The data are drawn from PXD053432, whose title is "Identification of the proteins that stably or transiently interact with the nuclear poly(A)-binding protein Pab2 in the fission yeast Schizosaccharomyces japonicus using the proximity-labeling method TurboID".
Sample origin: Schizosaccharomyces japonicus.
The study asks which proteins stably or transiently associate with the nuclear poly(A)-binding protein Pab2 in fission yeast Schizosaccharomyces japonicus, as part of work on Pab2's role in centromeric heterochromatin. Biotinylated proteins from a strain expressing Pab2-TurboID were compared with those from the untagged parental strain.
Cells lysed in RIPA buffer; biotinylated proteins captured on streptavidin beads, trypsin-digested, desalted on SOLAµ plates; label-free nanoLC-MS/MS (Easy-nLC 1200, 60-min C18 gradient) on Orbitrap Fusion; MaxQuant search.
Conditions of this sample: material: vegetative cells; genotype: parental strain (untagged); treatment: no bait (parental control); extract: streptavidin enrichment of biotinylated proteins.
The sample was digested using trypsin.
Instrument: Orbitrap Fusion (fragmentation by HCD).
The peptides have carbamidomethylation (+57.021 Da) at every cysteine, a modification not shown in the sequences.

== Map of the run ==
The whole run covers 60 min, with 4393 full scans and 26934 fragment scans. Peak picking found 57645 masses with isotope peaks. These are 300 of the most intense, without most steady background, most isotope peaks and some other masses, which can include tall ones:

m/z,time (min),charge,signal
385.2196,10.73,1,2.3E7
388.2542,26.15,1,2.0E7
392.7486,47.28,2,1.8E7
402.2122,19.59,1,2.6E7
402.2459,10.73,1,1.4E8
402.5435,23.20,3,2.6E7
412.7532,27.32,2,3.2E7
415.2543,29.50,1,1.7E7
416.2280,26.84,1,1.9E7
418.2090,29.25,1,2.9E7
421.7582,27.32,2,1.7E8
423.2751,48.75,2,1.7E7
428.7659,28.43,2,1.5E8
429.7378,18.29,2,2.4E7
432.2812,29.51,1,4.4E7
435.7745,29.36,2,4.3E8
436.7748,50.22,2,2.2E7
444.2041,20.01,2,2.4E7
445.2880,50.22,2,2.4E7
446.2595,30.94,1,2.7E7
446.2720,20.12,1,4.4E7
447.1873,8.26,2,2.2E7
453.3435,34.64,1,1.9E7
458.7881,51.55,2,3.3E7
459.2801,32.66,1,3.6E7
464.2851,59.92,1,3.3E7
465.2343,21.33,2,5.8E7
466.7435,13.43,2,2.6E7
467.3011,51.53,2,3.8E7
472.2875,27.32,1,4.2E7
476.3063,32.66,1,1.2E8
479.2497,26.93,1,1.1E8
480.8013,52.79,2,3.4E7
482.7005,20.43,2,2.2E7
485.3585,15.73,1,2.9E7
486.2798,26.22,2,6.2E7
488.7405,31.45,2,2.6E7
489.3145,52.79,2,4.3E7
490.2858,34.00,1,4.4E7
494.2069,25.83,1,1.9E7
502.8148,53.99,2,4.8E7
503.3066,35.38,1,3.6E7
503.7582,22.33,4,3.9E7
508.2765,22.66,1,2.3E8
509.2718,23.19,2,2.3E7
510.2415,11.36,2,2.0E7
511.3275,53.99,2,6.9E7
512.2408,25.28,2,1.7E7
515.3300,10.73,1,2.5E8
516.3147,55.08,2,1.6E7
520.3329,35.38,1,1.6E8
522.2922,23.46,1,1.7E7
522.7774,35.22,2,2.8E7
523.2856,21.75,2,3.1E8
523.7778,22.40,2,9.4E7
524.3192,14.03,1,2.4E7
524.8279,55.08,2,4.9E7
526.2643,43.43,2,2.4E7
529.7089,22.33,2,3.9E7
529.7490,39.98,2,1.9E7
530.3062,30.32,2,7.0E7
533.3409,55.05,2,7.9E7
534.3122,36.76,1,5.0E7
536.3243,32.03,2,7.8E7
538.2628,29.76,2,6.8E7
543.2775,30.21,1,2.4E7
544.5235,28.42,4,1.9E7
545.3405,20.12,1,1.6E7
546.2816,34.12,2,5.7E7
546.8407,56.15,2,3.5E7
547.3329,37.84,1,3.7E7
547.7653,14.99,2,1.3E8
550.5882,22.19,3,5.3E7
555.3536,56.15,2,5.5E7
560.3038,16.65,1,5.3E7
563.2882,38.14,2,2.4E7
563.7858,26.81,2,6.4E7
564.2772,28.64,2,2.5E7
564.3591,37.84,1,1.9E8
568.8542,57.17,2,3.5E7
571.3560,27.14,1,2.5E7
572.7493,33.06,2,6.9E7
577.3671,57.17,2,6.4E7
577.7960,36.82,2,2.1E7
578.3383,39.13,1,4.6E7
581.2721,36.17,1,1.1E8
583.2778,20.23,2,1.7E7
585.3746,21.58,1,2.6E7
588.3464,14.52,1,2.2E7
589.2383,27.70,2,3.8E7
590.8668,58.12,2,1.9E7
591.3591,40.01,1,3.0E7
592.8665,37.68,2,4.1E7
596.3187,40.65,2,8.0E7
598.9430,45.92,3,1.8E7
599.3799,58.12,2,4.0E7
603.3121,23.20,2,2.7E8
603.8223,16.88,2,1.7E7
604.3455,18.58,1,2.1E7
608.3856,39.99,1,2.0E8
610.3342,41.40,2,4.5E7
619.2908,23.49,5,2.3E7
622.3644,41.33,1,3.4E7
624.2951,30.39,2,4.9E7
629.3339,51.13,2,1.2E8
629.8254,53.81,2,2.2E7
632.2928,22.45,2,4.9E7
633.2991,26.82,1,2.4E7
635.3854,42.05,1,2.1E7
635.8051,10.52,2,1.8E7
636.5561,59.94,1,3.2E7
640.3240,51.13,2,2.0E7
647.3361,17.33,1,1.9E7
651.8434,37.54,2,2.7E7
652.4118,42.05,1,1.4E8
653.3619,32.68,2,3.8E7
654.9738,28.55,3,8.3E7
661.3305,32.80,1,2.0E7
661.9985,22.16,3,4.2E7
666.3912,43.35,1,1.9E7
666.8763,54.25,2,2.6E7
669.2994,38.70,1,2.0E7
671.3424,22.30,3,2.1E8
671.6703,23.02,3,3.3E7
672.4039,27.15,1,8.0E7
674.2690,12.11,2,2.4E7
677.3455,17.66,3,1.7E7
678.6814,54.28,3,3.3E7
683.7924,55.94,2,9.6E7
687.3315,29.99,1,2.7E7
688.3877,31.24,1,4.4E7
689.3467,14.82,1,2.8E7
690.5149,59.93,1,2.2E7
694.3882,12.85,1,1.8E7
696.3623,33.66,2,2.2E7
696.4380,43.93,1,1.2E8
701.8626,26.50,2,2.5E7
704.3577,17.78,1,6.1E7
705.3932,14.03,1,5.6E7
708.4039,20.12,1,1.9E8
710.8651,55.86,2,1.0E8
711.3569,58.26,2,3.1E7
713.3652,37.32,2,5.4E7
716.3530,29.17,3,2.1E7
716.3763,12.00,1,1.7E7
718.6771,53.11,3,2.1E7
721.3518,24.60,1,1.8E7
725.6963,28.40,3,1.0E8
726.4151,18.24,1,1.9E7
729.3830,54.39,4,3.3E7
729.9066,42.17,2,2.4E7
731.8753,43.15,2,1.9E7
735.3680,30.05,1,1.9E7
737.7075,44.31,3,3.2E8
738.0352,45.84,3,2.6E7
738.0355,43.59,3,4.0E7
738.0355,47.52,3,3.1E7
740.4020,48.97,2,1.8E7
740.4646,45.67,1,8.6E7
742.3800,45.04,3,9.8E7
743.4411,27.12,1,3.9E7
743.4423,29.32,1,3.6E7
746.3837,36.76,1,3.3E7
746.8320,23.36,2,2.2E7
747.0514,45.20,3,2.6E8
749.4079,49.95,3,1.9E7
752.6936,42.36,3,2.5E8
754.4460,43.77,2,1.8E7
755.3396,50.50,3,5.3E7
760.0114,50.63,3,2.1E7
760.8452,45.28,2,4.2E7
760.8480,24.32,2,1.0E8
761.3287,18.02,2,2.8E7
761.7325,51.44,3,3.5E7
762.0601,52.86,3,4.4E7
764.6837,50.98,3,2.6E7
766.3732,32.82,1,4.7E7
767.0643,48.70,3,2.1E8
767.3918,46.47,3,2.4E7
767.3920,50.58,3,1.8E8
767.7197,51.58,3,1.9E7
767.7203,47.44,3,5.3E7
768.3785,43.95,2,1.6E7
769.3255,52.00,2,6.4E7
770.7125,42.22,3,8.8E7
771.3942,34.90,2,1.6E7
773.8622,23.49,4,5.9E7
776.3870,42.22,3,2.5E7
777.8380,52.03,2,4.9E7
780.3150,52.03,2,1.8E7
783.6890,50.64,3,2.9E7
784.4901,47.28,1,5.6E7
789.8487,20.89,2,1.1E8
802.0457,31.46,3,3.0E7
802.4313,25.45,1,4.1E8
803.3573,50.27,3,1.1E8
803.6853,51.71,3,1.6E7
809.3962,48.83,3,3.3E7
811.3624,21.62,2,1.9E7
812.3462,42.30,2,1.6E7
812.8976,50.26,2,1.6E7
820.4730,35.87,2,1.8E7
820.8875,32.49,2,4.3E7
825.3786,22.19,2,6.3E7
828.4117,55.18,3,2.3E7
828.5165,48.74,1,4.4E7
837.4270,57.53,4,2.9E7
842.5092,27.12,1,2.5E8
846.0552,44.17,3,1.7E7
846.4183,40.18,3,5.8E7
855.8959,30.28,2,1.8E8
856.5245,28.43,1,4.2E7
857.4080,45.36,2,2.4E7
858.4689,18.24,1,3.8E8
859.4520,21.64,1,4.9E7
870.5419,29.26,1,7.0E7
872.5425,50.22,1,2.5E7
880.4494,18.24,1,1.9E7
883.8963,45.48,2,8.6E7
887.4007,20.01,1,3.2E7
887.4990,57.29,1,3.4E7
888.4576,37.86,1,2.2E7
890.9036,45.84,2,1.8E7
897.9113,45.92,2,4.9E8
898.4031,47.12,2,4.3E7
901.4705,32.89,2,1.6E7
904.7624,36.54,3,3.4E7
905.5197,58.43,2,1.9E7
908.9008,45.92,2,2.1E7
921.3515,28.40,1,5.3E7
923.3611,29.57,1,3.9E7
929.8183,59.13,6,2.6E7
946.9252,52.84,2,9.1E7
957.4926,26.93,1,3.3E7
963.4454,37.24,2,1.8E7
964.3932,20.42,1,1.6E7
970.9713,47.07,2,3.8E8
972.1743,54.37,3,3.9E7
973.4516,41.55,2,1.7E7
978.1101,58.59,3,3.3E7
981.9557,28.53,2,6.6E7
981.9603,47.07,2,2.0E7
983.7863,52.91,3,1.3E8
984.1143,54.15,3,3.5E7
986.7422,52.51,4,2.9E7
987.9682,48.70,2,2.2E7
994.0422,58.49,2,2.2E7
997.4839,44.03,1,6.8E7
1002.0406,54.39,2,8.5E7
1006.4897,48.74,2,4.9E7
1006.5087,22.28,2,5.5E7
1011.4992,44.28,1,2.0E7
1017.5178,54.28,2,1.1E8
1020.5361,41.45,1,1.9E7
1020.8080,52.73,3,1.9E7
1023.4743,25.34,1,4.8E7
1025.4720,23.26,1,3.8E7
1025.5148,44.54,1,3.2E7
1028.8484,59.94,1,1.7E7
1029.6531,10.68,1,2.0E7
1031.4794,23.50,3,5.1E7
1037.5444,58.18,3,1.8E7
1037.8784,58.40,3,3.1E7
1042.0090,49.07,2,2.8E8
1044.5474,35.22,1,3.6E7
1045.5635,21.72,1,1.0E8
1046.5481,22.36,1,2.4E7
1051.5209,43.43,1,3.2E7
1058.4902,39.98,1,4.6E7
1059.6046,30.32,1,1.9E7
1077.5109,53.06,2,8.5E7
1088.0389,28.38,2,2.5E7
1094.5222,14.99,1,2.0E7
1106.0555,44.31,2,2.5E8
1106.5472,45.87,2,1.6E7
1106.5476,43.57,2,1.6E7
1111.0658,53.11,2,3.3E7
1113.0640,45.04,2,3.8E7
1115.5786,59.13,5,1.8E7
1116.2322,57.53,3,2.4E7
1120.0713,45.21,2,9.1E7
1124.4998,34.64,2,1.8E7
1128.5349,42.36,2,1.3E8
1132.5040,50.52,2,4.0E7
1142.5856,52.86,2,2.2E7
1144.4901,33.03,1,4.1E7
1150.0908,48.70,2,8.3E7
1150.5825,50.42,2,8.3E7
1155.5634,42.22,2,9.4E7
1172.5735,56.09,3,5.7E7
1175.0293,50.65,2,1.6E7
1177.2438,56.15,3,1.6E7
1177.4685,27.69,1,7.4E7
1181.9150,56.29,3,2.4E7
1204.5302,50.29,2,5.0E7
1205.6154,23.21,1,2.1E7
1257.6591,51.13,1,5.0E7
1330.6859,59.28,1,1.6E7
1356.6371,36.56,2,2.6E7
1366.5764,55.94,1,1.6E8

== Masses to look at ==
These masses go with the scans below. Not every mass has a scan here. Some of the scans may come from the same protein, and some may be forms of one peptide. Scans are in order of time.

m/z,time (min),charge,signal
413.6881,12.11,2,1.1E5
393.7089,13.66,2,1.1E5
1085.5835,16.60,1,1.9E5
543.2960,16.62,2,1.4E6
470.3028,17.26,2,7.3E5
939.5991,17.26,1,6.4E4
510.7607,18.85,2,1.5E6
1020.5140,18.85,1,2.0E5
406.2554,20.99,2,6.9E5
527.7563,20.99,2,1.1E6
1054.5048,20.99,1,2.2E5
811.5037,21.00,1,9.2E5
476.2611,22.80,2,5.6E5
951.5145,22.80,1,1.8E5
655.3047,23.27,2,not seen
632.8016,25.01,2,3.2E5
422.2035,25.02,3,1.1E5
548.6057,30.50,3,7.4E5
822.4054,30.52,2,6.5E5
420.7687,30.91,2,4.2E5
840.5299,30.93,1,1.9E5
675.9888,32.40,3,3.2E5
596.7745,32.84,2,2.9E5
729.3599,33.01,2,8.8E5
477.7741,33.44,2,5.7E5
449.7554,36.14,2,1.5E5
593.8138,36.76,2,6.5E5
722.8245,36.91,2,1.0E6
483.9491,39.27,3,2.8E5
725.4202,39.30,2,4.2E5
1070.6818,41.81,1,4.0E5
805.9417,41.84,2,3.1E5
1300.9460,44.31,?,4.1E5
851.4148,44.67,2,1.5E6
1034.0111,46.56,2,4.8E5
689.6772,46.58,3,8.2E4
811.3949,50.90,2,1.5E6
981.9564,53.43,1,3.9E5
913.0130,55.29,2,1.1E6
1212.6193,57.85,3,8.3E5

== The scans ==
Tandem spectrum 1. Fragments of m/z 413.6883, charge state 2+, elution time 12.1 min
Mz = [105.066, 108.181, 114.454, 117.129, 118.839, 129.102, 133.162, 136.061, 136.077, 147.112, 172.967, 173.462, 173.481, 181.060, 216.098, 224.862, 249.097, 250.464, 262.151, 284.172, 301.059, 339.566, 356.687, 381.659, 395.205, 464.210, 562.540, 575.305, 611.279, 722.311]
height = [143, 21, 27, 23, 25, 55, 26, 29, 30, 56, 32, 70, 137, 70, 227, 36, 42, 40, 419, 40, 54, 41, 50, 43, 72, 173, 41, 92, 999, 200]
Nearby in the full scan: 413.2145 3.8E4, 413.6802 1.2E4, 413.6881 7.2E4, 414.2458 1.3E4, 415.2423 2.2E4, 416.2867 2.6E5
Leading candidate: SQFSDSR 0.40; or another sequence or form 0.60
From: phosphoglycerate dehydrogenase (ser3, B6K248), if the peptide is right
Identified fragments: 611.279 -> y5, 262.151 -> y2, 216.098 -> b2, 722.311 -> y6-NH3, 464.210 -> y4

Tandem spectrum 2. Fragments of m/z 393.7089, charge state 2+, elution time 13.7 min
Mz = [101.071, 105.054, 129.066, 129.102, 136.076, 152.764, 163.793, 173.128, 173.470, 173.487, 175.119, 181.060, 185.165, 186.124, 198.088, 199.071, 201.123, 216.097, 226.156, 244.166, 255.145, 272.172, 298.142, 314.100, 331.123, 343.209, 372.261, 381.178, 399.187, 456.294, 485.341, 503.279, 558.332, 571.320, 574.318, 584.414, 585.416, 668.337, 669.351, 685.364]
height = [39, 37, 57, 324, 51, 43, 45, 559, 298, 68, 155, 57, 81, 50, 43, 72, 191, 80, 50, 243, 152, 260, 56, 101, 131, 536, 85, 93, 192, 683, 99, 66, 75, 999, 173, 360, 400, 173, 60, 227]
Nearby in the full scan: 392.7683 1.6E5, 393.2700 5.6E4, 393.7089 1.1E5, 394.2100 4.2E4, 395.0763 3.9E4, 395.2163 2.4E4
Leading candidate: TNDLAPR 0.99
From: RNA-binding protein (rns1, B6JWW3)
Identified fragments: 571.320 -> y5, 456.294 -> y4, 343.209 -> y3, 272.172 -> y2, 685.364 -> y6, 668.337 -> y6-NH3, 175.119 -> y1, 255.145 -> y2-NH3, 331.123 -> b3, 314.100 -> b3-NH3, 216.097 -> b2, 199.071 -> b2-NH3, 198.088 -> b2-H2O

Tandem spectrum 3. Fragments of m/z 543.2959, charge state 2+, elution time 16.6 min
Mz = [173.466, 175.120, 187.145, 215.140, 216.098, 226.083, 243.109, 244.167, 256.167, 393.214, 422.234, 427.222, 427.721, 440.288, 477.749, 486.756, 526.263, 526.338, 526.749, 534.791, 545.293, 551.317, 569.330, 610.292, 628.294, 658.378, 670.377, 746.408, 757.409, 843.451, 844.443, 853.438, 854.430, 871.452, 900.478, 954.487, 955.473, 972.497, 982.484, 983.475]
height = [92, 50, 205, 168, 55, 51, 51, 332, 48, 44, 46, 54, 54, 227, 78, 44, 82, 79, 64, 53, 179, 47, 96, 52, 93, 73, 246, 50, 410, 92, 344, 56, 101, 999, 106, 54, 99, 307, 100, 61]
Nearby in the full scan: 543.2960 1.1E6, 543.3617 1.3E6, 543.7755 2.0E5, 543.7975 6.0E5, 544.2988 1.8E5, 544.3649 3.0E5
Leading candidate: LTNSTEPVPK 0.99
From: Transaldolase (tal1, B6K6D4)
Identified fragments: 871.452 -> y8, 757.409 -> y7, 244.167 -> y2, 972.497 -> y9, 670.377 -> y6, 440.288 -> y4, 187.145 -> a2, 215.140 -> b2, 854.430 -> y8-NH3, 955.473 -> y9-NH3, 569.330 -> y5, 628.294 -> b6-H2O, 477.749 -> y9-H2O++, 853.438 -> y8-H2O, 216.098 -> int. TN, 427.721 -> y8-NH3++, 954.487 -> y9-H2O, 427.222 -> y8-H2O++, 534.791 -> precursor-NH3++, 551.317 -> y5-H2O, 486.756 -> y9++

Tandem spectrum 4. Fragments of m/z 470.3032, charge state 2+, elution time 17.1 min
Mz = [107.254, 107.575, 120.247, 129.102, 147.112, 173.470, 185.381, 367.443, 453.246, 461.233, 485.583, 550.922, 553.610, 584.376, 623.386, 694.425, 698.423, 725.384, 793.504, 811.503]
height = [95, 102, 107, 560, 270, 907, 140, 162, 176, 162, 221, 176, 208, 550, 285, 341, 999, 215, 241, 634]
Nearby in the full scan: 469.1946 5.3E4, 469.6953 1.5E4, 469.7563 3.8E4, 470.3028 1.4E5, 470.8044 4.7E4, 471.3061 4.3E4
Leading candidate: KINPAVAVK 0.99
From: 40S ribosomal protein S26 (rps26a, B6K0H3)
Identified fragments: 698.423 -> y7, 811.503 -> y8, 129.102 -> y1-H2O, 584.376 -> y6, 694.425 -> b7, 623.386 -> b6, 147.112 -> y1

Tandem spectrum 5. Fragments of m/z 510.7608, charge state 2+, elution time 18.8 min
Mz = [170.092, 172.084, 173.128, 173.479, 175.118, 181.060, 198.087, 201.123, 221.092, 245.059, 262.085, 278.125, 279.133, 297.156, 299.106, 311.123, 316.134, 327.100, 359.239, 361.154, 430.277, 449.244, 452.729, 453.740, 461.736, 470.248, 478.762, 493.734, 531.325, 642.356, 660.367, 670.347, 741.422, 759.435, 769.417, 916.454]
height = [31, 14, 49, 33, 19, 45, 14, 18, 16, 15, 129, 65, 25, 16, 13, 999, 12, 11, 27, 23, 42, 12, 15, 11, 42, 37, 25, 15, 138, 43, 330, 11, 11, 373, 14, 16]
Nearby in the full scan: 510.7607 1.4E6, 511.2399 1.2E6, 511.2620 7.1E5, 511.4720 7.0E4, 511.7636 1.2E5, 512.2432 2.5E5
Leading candidate: NM(ox)VETAAIR 0.99
From: 40S ribosomal protein S26 (rps26a, B6K0H3)
Identified fragments: 759.435 -> y7, 660.367 -> y6, 531.325 -> y5, 262.085 -> b2, 642.356 -> y6-H2O, 430.277 -> y4, 359.239 -> y3, 478.762 -> precursor-CH4SO++, 361.154 -> b3, 175.118 -> y1, 297.156 -> b3-CH4SO, 245.059 -> b2-NH3, 198.087 -> b2-CH4SO, 453.740 -> y8++, 741.422 -> y7-H2O

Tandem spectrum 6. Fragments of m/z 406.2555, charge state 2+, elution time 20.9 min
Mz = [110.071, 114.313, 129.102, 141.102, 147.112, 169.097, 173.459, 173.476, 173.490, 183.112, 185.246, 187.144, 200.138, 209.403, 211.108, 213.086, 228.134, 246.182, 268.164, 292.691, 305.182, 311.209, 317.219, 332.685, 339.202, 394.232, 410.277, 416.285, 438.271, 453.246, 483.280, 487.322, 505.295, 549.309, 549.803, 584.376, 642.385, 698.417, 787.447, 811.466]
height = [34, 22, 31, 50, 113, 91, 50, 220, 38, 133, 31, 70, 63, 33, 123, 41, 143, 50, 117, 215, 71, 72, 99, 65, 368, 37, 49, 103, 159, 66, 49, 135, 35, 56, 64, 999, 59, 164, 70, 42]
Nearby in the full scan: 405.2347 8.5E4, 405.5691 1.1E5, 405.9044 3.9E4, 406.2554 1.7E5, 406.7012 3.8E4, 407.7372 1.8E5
Compared with scan 4, this peptide measures about 128.10 Da lighter. Shared peaks include scan 4's y1, y6 and y7.
Leading candidate: INPAVAVK 0.99
From: 40S ribosomal protein S26 (rps26a, B6K0H3)
Identified fragments: 584.376 -> y6, 339.202 -> int. PAVA, 292.691 -> y6++, 698.417 -> y7, 438.271 -> int. PAVAV, 228.134 -> b2, 487.322 -> y5, 211.108 -> b2-NH3, 268.164 -> int. PAV, 147.112 -> y1, 416.285 -> y4, 317.219 -> y3, 169.097 -> int. PA, 200.138 -> a2, 141.102 -> int. PA-CO, 246.182 -> y2, 129.102 -> y1-H2O

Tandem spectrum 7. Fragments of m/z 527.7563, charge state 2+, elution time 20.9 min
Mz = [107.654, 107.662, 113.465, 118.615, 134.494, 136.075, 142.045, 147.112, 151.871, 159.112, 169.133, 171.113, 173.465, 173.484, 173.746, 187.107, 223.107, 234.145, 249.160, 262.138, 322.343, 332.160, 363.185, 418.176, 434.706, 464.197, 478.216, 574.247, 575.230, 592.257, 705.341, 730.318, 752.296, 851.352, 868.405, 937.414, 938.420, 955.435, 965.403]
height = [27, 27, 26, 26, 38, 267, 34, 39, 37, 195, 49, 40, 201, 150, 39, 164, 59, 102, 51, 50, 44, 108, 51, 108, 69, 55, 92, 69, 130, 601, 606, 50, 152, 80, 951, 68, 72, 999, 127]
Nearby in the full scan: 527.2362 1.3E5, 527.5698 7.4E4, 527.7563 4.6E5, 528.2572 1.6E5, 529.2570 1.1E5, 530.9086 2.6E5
Leading candidate: VSYLNDESK 0.99
From: Transaldolase (tal1, B6K6D4)
Identified fragments: 955.435 -> y8, 868.405 -> y7, 705.341 -> y6, 592.257 -> y5, 136.075 -> imm(Y), 159.112 -> a2, 187.107 -> b2, 575.230 -> y5-NH3, 332.160 -> b3-H2O, 234.145 -> y2, 478.216 -> y4, 434.706 -> y7++, 574.247 -> y5-H2O, 363.185 -> y3, 147.112 -> y1
Further peaks fit a co-eluting peptide: VASCPVNVCQSDDK, 3+, precursor 526.90. Ions: 171.113 -> b2, 262.138 -> y2, 418.176 -> b4, 464.197 -> y4, 851.352 -> y7, 965.403 -> y8

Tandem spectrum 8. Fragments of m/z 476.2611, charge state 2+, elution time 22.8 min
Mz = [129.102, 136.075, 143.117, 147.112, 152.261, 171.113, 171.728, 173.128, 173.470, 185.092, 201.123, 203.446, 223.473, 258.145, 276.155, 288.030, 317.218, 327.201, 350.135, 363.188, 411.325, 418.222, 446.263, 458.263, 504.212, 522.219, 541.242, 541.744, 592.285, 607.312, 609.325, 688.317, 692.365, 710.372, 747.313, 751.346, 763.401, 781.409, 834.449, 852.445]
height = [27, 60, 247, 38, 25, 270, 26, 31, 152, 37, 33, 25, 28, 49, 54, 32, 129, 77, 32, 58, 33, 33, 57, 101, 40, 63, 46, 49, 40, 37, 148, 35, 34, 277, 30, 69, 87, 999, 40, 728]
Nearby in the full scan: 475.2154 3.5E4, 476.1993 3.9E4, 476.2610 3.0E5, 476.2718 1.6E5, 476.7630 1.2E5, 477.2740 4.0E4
Leading candidate: VAATYEGIK 0.99
From: Transaldolase (tal1, B6K6D4)
Identified fragments: 781.409 -> y7, 852.445 -> y8, 710.372 -> y6, 171.113 -> b2, 143.117 -> a2, 609.325 -> y5, 317.218 -> y3, 763.401 -> y7-H2O, 136.075 -> imm(Y), 446.263 -> y4, 147.112 -> y1, 692.365 -> y6-H2O, 350.135 -> int. YEG, 129.102 -> y1-H2O

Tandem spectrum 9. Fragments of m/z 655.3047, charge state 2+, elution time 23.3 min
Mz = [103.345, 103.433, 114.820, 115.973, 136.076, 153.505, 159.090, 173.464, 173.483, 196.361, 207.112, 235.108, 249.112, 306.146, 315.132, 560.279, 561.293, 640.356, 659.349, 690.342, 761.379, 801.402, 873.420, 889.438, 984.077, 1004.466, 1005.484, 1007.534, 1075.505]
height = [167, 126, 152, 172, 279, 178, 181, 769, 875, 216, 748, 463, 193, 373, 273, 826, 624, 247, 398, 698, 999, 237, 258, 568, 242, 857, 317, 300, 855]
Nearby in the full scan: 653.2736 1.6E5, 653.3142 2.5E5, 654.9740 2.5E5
Leading candidate: AYADQAETAVDR 0.99
From: RNA-binding protein (rns1, B6JWW3)
Identified fragments: 761.379 -> y7, 1004.466 -> y9, 1075.505 -> y10, 207.112 -> a2, 690.342 -> y6, 889.438 -> y8, 235.108 -> b2, 306.146 -> b3, 136.076 -> imm(Y), 315.132 -> int. ADQ

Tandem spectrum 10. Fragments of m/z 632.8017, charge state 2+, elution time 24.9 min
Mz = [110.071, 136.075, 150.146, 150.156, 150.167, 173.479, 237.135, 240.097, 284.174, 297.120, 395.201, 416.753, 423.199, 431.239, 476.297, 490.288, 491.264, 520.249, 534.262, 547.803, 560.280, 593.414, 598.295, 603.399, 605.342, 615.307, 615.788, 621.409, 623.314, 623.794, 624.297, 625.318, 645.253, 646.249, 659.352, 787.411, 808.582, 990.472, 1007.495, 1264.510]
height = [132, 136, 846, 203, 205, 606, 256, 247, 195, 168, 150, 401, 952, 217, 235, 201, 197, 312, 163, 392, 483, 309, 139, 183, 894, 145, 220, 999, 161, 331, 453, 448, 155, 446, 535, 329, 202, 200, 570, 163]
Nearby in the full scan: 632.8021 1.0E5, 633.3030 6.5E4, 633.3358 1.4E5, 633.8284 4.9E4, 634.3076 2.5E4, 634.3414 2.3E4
Leading candidate: EQGYQVEFHK 0.99
From: phosphoglycerate dehydrogenase (ser3, B6K248)
Identified fragments: 1007.495 -> y8, 659.352 -> y5, 560.280 -> y4, 624.297 -> precursor-NH3++, 623.794 -> precursor-H2O++, 787.411 -> y6, 240.097 -> b2-H2O, 431.239 -> y3, 990.472 -> y8-NH3, 284.174 -> y2, 297.120 -> b3-H2O, 136.075 -> imm(Y), 110.071 -> imm(H)

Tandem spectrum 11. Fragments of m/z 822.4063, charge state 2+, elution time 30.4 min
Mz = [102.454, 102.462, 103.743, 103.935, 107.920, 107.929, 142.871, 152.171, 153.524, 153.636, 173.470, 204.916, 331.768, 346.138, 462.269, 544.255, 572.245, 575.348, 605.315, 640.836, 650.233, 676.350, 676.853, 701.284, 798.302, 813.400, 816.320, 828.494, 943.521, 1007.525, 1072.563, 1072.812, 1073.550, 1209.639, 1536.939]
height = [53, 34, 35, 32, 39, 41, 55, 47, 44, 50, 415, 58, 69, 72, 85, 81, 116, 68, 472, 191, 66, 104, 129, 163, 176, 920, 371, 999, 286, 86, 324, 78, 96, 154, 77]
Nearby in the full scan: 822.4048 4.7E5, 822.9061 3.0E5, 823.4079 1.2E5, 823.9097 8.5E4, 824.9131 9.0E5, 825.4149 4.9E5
Leading candidate: EYAAHEDPGVLSVTR 0.99
From: Transaldolase (tal1, B6K6D4)
Identified fragments: 828.494 -> y8, 813.400 -> precursor-H2O++, 605.315 -> y11++, 816.320 -> b7, 1072.563 -> y10, 943.521 -> y9, 640.836 -> y12++, 798.302 -> b7-H2O, 701.284 -> b6, 1209.639 -> y11, 676.853 -> y13++ 13C, 572.245 -> b5, 676.350 -> y13++, 462.269 -> y4, 544.255 -> a5, 346.138 -> b3-H2O, 575.348 -> y5

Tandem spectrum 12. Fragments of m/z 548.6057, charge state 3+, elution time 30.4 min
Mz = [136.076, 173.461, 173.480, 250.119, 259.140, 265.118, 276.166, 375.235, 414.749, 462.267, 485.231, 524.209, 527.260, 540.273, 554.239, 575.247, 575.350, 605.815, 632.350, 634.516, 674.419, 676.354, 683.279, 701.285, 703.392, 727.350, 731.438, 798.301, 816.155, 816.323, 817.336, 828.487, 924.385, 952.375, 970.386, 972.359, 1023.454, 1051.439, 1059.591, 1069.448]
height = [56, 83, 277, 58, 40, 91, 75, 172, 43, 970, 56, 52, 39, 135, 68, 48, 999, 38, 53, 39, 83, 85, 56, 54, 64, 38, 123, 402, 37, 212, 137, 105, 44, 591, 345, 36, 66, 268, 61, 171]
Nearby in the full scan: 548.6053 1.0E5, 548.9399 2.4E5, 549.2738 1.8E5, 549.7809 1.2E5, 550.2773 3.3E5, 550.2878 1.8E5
Same neutral mass as scan 11, in a different charge state and at about the same time. Recurring here: that scan's b6, b7, y4, y5, y8 and y13++.
Leading candidate: EYAAHEDPGVLSVTR 0.99
From: Transaldolase (tal1, B6K6D4)
Identified fragments: 575.350 -> y5, 462.267 -> y4, 952.375 -> b9-H2O, 798.301 -> b7-H2O, 970.386 -> b9, 1051.439 -> b10-H2O, 816.323 -> b7, 375.235 -> y3, 1069.448 -> b10, 731.438 -> y7, 828.487 -> y8, 265.118 -> a2, 676.354 -> y13++, 674.419 -> y6, 276.166 -> y2, 554.239 -> b5-H2O, 683.279 -> b6-H2O, 136.076 -> imm(Y), 701.285 -> b6, 414.749 -> y8++, 259.140 -> y2-NH3

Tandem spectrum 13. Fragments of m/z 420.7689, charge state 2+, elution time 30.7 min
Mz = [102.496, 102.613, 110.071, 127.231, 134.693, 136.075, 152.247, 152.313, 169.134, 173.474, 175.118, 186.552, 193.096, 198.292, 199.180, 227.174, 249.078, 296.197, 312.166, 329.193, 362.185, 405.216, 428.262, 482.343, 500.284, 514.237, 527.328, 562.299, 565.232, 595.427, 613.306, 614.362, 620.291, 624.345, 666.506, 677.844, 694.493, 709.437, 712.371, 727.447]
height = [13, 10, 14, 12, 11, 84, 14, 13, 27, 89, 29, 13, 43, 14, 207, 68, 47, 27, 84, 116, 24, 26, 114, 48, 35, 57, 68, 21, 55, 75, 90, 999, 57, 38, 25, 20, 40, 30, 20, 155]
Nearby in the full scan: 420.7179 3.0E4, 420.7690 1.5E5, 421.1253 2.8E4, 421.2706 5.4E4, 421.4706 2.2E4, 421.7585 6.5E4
Leading candidate: ILSVVPGR 0.99
From: Transaldolase (tal1, B6K6D4)
Identified fragments: 614.362 -> y6, 199.180 -> a2, 727.447 -> y7, 329.193 -> y3, 428.262 -> y4, 312.166 -> y3-NH3, 227.174 -> b2, 527.328 -> y5, 709.437 -> y7-H2O, 175.118 -> y1, 296.197 -> b3-H2O

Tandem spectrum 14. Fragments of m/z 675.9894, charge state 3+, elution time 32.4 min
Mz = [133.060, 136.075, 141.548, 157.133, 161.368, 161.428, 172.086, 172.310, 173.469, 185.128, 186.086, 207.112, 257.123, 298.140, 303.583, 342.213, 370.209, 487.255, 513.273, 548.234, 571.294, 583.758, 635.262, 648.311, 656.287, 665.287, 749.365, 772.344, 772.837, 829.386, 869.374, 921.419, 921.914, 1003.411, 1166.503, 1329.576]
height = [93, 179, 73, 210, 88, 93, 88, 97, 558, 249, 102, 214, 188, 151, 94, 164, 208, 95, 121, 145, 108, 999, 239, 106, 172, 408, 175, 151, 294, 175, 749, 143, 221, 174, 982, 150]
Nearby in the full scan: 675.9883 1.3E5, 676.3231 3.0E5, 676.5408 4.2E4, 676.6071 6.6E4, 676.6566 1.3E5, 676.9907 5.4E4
Leading candidate: IAGGAIDVYPAEPHSN(deam)GDNK 0.65; or IAGGAIDVYPAEPHSNGDN(deam)K 0.20; or another sequence or form 0.15
The peaks do not settle the modification site.
From: phosphoglycerate dehydrogenase (ser3, B6K248)
Identified fragments (first sequence): 583.758 -> y11++, 1166.503 -> y11, 869.374 -> y8, 665.287 -> y12++, 185.128 -> b2, 635.262 -> y6, 921.914 -> y18++ 13C, 157.133 -> a2, 370.209 -> b5, 257.123 -> int. AGGA, 136.075 -> imm(Y), 656.287 -> y12-H2O++, 342.213 -> a5, 298.140 -> int. PAE, 772.344 -> y14++, 1329.576 -> y12, 548.234 -> y5, 921.419 -> y18++, 186.086 -> int. AGG

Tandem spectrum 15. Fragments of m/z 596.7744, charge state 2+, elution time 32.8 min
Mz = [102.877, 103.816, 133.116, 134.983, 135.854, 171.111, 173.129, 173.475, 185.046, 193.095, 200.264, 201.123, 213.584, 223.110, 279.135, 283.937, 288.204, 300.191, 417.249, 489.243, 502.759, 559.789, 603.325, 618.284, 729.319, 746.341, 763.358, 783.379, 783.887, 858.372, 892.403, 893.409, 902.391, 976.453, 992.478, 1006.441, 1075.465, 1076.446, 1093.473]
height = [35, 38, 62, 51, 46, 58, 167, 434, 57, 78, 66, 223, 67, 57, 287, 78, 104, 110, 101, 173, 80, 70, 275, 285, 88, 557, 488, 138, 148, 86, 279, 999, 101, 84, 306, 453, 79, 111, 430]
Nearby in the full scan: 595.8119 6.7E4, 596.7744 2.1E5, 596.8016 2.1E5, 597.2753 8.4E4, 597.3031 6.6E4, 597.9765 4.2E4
Leading candidate: VSNECWEIR 0.99
From: phosphoglycerate dehydrogenase (ser3, B6K248)
Identified fragments: 746.341 -> y5-NH3, 763.358 -> y5, 1006.441 -> y7, 1093.473 -> y8, 892.403 -> y6, 603.325 -> y4, 1076.446 -> y8-NH3, 288.204 -> y2, 417.249 -> y3, 1075.465 -> y8-H2O
Further peaks fit a co-eluting peptide: SLVFQEAENR, 2+, precursor 596.80. Ions: 201.123 -> b2, 300.191 -> b3, 489.243 -> y4, 618.284 -> y5, 893.409 -> y7, 992.478 -> y8

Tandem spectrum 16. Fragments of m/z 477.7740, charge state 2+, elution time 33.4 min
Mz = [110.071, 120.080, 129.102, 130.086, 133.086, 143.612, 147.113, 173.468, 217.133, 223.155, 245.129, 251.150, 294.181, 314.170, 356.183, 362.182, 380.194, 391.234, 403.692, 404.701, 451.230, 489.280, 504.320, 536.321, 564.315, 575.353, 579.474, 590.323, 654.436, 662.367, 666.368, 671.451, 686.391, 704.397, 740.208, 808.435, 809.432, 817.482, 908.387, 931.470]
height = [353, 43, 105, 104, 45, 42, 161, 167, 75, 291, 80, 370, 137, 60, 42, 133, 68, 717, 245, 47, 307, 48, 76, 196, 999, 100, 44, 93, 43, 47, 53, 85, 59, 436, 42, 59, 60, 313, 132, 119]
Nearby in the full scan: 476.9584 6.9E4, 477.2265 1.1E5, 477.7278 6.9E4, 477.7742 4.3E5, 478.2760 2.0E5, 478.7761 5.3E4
Leading candidate: HLEALPFK 0.99
From: phosphoglycerate dehydrogenase (ser3, B6K248)
Identified fragments: 564.315 -> b5, 391.234 -> y3, 704.397 -> y6, 251.150 -> b2, 110.071 -> imm(H), 817.482 -> y7, 451.230 -> b4, 223.155 -> a2, 536.321 -> a5, 147.113 -> y1, 294.181 -> y2, 362.182 -> b3-H2O, 129.102 -> y1-H2O, 130.086 -> y1-NH3, 575.353 -> y5, 245.129 -> int. PF, 504.320 -> y4, 217.133 -> int. PF-CO, 380.194 -> b3, 809.432 -> b7 13C, 314.170 -> int. LEA, 808.435 -> b7, 686.391 -> y6-H2O, 120.080 -> imm(F)

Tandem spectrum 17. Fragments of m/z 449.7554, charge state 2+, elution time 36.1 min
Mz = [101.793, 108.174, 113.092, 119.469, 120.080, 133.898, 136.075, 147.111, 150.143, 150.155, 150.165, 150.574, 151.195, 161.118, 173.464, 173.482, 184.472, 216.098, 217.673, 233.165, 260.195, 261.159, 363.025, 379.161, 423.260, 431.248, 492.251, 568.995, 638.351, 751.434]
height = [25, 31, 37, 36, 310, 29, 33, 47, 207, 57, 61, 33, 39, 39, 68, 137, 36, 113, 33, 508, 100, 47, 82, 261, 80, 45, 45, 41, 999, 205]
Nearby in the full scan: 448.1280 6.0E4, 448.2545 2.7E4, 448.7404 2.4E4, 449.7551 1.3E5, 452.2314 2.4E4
Leading candidate: FISQYLK 0.70; or another sequence or form 0.30
Identified fragments: 638.351 -> y5, 233.165 -> a2, 120.080 -> imm(F), 379.161 -> int. SQY, 751.434 -> y6, 216.098 -> int. SQ, 260.195 -> y2, 423.260 -> y3, 147.111 -> y1, 261.159 -> b2, 136.075 -> imm(Y)

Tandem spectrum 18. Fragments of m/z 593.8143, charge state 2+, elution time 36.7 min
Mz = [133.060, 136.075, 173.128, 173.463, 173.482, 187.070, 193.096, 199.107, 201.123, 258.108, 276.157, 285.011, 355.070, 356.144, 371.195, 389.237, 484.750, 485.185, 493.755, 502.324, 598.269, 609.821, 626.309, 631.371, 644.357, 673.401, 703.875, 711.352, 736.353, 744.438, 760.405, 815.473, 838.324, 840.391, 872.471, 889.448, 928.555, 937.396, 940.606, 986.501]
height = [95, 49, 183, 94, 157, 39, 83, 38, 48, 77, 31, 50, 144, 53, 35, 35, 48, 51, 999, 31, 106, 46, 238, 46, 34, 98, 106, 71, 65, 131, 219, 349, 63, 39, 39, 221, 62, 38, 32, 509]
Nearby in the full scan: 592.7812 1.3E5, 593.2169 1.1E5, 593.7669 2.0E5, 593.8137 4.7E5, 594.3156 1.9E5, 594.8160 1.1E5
Leading candidate: SLPEEELIEK 0.99
From: phosphoglycerate dehydrogenase (ser3, B6K248)
Identified fragments: 493.755 -> y8++, 986.501 -> y8, 889.448 -> y7, 760.405 -> y6, 173.128 -> a2, 598.269 -> int. PEEEL, 711.352 -> int. PEEELI, 356.144 -> int. PEE, 485.185 -> int. PEEE, 201.123 -> b2, 484.750 -> y8-H2O++, 631.371 -> y5, 389.237 -> y3, 276.157 -> y2, 502.324 -> y4

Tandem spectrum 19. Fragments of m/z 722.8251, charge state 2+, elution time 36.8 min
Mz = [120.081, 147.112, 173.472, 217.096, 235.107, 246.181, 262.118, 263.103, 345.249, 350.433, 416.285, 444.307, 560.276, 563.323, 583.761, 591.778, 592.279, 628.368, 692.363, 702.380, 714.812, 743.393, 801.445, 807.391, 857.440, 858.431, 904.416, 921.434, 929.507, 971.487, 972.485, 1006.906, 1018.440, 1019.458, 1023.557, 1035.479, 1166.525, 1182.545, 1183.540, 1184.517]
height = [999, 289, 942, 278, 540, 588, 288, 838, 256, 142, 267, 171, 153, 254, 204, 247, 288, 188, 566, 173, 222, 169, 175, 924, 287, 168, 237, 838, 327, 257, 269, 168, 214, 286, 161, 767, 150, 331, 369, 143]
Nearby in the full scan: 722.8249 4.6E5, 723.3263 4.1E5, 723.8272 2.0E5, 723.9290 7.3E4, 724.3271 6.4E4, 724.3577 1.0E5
Leading candidate: FDFNNDEM(ox)AVVK 0.99
From: Transaldolase (tal1, B6K6D4)
Identified fragments: 120.081 -> imm(F), 807.391 -> y7, 263.103 -> b2, 921.434 -> y8, 1035.479 -> y9, 246.181 -> y2, 692.363 -> y6, 235.107 -> a2, 1183.540 -> y10 13C, 1182.545 -> y10, 147.112 -> y1, 592.279 -> y10++ 13C, 262.118 -> int. FN, 857.440 -> y8-CH4SO, 416.285 -> y4, 345.249 -> y3, 563.323 -> y5, 591.778 -> y10++, 904.416 -> y8-NH3, 1018.440 -> y9-NH3, 628.368 -> y6-CH4SO, 743.393 -> y7-CH4SO

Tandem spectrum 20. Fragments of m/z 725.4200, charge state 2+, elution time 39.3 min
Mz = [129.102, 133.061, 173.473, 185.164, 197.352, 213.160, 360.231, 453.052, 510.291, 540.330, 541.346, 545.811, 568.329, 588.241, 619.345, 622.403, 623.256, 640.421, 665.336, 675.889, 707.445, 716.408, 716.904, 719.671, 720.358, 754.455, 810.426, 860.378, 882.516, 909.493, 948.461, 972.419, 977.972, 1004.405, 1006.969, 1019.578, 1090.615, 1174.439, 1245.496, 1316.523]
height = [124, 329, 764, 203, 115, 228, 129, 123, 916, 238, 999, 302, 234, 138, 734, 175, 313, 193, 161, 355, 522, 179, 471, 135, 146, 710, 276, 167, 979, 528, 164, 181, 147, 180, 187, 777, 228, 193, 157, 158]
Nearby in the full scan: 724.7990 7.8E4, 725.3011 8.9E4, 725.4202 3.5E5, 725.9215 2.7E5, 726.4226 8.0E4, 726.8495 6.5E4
Leading candidate: VLFAHQNVPGVLR 0.99
From: phosphoglycerate dehydrogenase (ser3, B6K248)
Identified fragments: 541.346 -> y5, 882.516 -> y8, 510.291 -> y9++, 1019.578 -> y9, 619.345 -> y11++, 754.455 -> y7, 909.493 -> b8, 716.904 -> precursor-NH3++, 675.889 -> y12++, 545.811 -> y10++, 810.426 -> b7, 540.330 -> a5, 568.329 -> b5, 1090.615 -> y10, 213.160 -> b2, 185.164 -> a2, 640.421 -> y6, 716.408 -> precursor-H2O++, 360.231 -> b3

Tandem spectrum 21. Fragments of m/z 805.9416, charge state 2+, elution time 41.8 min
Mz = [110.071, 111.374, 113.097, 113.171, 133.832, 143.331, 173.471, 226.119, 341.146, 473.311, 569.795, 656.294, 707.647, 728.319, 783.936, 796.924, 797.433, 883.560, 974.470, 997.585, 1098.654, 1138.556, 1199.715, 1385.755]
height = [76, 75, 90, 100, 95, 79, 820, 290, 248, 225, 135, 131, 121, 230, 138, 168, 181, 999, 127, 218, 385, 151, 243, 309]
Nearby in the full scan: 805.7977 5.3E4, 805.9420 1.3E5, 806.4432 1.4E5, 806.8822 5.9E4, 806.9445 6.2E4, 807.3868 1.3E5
Leading candidate: PQDATTNPSLILAAAK 0.90
From: Transaldolase (tal1, B6K6D4)
Identified fragments: 883.560 -> y9, 1098.654 -> y11, 1385.755 -> y14, 226.119 -> b2, 341.146 -> b3, 1199.715 -> y12, 728.319 -> b7, 473.311 -> y5, 997.585 -> y10, 797.433 -> precursor-NH3++, 796.924 -> precursor-H2O++, 1138.556 -> b11

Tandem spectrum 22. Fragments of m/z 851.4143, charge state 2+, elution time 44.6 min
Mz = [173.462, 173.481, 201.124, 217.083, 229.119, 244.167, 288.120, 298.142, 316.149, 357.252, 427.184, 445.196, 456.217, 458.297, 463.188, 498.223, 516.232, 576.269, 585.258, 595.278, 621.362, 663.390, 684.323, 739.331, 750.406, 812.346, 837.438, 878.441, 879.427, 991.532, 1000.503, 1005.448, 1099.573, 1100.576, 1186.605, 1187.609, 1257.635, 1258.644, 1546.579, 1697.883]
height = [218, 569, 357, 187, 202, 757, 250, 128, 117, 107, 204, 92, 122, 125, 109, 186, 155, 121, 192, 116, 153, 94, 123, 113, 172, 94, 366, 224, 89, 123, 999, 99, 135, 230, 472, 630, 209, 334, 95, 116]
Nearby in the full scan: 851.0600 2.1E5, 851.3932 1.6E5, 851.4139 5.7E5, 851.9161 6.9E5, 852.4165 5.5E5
Leading candidate: DLSEASVYSEYTIPK 0.99
From: 40S ribosomal protein S26 (rps26a, B6K0H3)
Identified fragments: 1000.503 -> y8, 244.167 -> y2, 1187.609 -> y10 13C, 1186.605 -> y10, 837.438 -> y7, 201.124 -> a2, 288.120 -> int. SEA, 1257.635 -> y11, 427.184 -> b4-H2O, 229.119 -> b2, 585.258 -> b6-H2O, 217.083 -> int. SE, 498.223 -> b5-H2O, 750.406 -> y6, 516.232 -> b5, 621.362 -> y5, 1099.573 -> y9, 298.142 -> b3-H2O, 458.297 -> y4, 684.323 -> b7-H2O, 316.149 -> b3, 357.252 -> y3, 445.196 -> b4

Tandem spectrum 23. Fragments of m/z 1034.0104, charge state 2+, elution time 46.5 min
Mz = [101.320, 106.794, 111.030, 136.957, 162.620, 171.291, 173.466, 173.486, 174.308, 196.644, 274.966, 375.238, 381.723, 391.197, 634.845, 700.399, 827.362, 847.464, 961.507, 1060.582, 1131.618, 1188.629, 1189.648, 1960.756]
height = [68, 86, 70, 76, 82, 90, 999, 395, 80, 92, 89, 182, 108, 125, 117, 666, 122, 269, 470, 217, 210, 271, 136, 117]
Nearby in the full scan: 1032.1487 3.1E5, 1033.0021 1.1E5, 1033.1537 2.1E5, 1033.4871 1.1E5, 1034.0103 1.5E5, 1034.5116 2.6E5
Leading candidate: YINEGNSTGAVNFPEVSLR 0.90
From: phosphoglycerate dehydrogenase (ser3, B6K248)
Identified fragments: 700.399 -> y6, 961.507 -> y8, 1188.629 -> y11, 847.464 -> y7, 1060.582 -> y9, 1131.618 -> y10, 375.238 -> y3, 391.197 -> b3

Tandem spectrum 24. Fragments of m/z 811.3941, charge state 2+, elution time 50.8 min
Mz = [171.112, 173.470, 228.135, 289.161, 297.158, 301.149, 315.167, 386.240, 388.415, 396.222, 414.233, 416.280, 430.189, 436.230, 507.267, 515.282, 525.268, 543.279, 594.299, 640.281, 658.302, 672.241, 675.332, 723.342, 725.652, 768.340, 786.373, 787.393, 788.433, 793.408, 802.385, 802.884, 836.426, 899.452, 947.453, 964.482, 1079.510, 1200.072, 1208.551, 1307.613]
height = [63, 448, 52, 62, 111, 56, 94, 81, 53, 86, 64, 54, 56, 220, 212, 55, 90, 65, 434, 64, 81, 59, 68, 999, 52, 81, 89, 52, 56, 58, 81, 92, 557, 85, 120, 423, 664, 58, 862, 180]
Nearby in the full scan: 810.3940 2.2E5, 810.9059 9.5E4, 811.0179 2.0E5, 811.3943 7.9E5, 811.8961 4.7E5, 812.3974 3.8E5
Leading candidate: LGGSVEDQIESAFNR 0.99
From: Transaldolase (tal1, B6K6D4)
Identified fragments: 723.342 -> y6, 1208.551 -> y10, 1079.510 -> y9, 836.426 -> y7, 594.299 -> y5, 964.482 -> y8, 436.230 -> y3, 507.267 -> y4, 1307.613 -> y11, 947.453 -> y8-NH3, 297.158 -> b4-H2O, 315.167 -> b4, 802.884 -> precursor-NH3++, 525.268 -> b6-H2O, 786.373 -> b8, 396.222 -> b5-H2O, 899.452 -> b9, 658.302 -> b7, 386.240 -> a5, 768.340 -> b8-H2O, 802.385 -> precursor-H2O++, 543.279 -> b6, 414.233 -> b5, 171.112 -> b2, 289.161 -> y2, 301.149 -> int. GGSV, 515.282 -> a6, 228.135 -> b3

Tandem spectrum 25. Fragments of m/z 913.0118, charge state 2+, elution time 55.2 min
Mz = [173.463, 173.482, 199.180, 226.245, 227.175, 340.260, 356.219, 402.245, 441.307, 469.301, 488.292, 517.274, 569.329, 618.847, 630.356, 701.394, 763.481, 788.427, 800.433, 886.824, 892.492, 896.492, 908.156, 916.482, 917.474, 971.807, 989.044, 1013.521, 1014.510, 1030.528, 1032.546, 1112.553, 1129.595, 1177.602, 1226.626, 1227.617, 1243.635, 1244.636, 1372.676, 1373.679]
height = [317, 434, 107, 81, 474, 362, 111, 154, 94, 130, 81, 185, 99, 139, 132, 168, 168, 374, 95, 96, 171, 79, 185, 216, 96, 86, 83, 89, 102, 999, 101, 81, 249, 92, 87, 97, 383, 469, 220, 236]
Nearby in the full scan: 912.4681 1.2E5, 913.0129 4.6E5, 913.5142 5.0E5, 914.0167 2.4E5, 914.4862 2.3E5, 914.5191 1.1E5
Leading candidate: ILLLENVNQSALDNLR 0.99
From: phosphoglycerate dehydrogenase (ser3, B6K248)
Identified fragments: 1030.528 -> y9, 227.175 -> b2, 1244.636 -> y11 13C, 1243.635 -> y11, 788.427 -> y7, 340.260 -> b3, 1129.595 -> y10, 1373.679 -> y12 13C, 1372.676 -> y12, 916.482 -> y8, 517.274 -> y4, 701.394 -> y6, 402.245 -> y3, 630.356 -> y5, 469.301 -> int. LLLE, 356.219 -> int. LLE, 199.180 -> a2

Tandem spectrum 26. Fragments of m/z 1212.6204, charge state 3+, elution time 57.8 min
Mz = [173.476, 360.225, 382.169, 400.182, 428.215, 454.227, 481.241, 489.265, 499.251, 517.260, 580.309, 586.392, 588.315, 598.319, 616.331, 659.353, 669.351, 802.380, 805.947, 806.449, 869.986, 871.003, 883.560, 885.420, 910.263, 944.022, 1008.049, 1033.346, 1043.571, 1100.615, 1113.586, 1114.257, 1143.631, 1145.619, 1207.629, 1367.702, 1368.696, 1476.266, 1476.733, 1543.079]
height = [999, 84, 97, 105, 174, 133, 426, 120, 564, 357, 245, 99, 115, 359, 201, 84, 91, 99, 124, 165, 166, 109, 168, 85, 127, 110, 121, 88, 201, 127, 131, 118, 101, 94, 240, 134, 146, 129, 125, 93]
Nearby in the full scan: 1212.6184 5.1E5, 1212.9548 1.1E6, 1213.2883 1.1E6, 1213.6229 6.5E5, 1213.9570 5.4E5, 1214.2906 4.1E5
Leading candidate: ASGTTVVADTGDFESIAQFKPQDATTNPSLILAAAK 0.90
From: Transaldolase (tal1, B6K6D4)
Identified fragments: 499.251 -> b6-H2O, 598.319 -> b7-H2O, 517.260 -> b6, 616.331 -> b7, 883.560 -> y9, 869.986 -> y17++, 806.449 -> y16++ 13C, 805.947 -> y16++, 489.265 -> a6, 400.182 -> b5-H2O, 586.392 -> y6, 669.351 -> b8-H2O, 885.420 -> b10-H2O, 360.225 -> y4

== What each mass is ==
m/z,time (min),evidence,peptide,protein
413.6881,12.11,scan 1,SQFSDSR (only a guess),"ser3, if the peptide is right"
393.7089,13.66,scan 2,TNDLAPR,rns1
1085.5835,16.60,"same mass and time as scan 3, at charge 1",LTNSTEPVPK,tal1
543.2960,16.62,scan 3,LTNSTEPVPK,tal1
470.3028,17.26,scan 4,KINPAVAVK,rps26a
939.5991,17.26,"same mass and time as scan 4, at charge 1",KINPAVAVK,rps26a
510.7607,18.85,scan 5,NM(ox)VETAAIR,rps26a
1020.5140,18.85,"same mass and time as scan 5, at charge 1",NM(ox)VETAAIR,rps26a
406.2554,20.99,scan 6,INPAVAVK,rps26a
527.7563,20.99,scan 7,VSYLNDESK,tal1
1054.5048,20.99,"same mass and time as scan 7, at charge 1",VSYLNDESK,tal1
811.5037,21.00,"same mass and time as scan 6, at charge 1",INPAVAVK,rps26a
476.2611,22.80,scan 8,VAATYEGIK,tal1
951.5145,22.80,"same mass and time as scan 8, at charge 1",VAATYEGIK,tal1
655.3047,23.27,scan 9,AYADQAETAVDR,rns1
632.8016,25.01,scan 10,EQGYQVEFHK,ser3
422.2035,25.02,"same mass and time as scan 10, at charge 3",EQGYQVEFHK,ser3
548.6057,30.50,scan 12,EYAAHEDPGVLSVTR,tal1
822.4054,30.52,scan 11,EYAAHEDPGVLSVTR,tal1
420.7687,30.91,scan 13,ILSVVPGR,tal1
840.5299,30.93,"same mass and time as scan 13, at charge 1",ILSVVPGR,tal1
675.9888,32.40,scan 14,IAGGAIDVYPAEPHSN(deam)GDNK (site uncertain),ser3
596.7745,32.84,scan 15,VSNECWEIR,ser3
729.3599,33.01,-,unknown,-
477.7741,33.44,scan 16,HLEALPFK,ser3
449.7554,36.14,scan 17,FISQYLK (uncertain),-
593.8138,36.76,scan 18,SLPEEELIEK,ser3
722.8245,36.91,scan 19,FDFNNDEM(ox)AVVK,tal1
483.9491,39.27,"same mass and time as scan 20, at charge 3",VLFAHQNVPGVLR,ser3
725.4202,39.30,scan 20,VLFAHQNVPGVLR,ser3
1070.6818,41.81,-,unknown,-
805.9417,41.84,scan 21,PQDATTNPSLILAAAK,tal1
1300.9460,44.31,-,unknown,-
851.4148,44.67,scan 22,DLSEASVYSEYTIPK,rps26a
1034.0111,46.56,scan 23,YINEGNSTGAVNFPEVSLR,ser3
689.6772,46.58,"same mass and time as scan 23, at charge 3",YINEGNSTGAVNFPEVSLR,ser3
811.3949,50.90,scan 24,LGGSVEDQIESAFNR,tal1
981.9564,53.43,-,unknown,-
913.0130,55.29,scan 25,ILLLENVNQSALDNLR,ser3
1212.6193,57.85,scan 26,ASGTTVVADTGDFESIAQFKPQDATTNPSLILAAAK,tal1

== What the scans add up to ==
- Scans 2 and 9: 2 peptides of RNA-binding protein (rns1, B6JWW3). These scans cover residues 108-119 and 198-204 of its 213 residues.
- Scans 3, 7, 8, 11, 12, 13, 19, 21, 24 and 26: 9 peptides of Transaldolase (tal1, B6K6D4). These scans cover residues 10-45, 63-77, 86-93, 134-142, 194-208, 252-261, 276-284 and 287-298 of its 322 residues.
- Scans 4, 5, 6 and 22: 4 peptides of 40S ribosomal protein S26 (rps26a, B6K0H3). These scans cover residues 43-66 and 109-117 of its 119 residues.
- Scans 10, 14, 15, 16, 18, 20, 23 and 25: 8 peptides of phosphoglycerate dehydrogenase (ser3, B6K248). These scans cover residues 58-83, 85-94, 186-194, 302-321, 367-385, 397-409 and 452-459 of its 466 residues. Scan 1 may belong here too.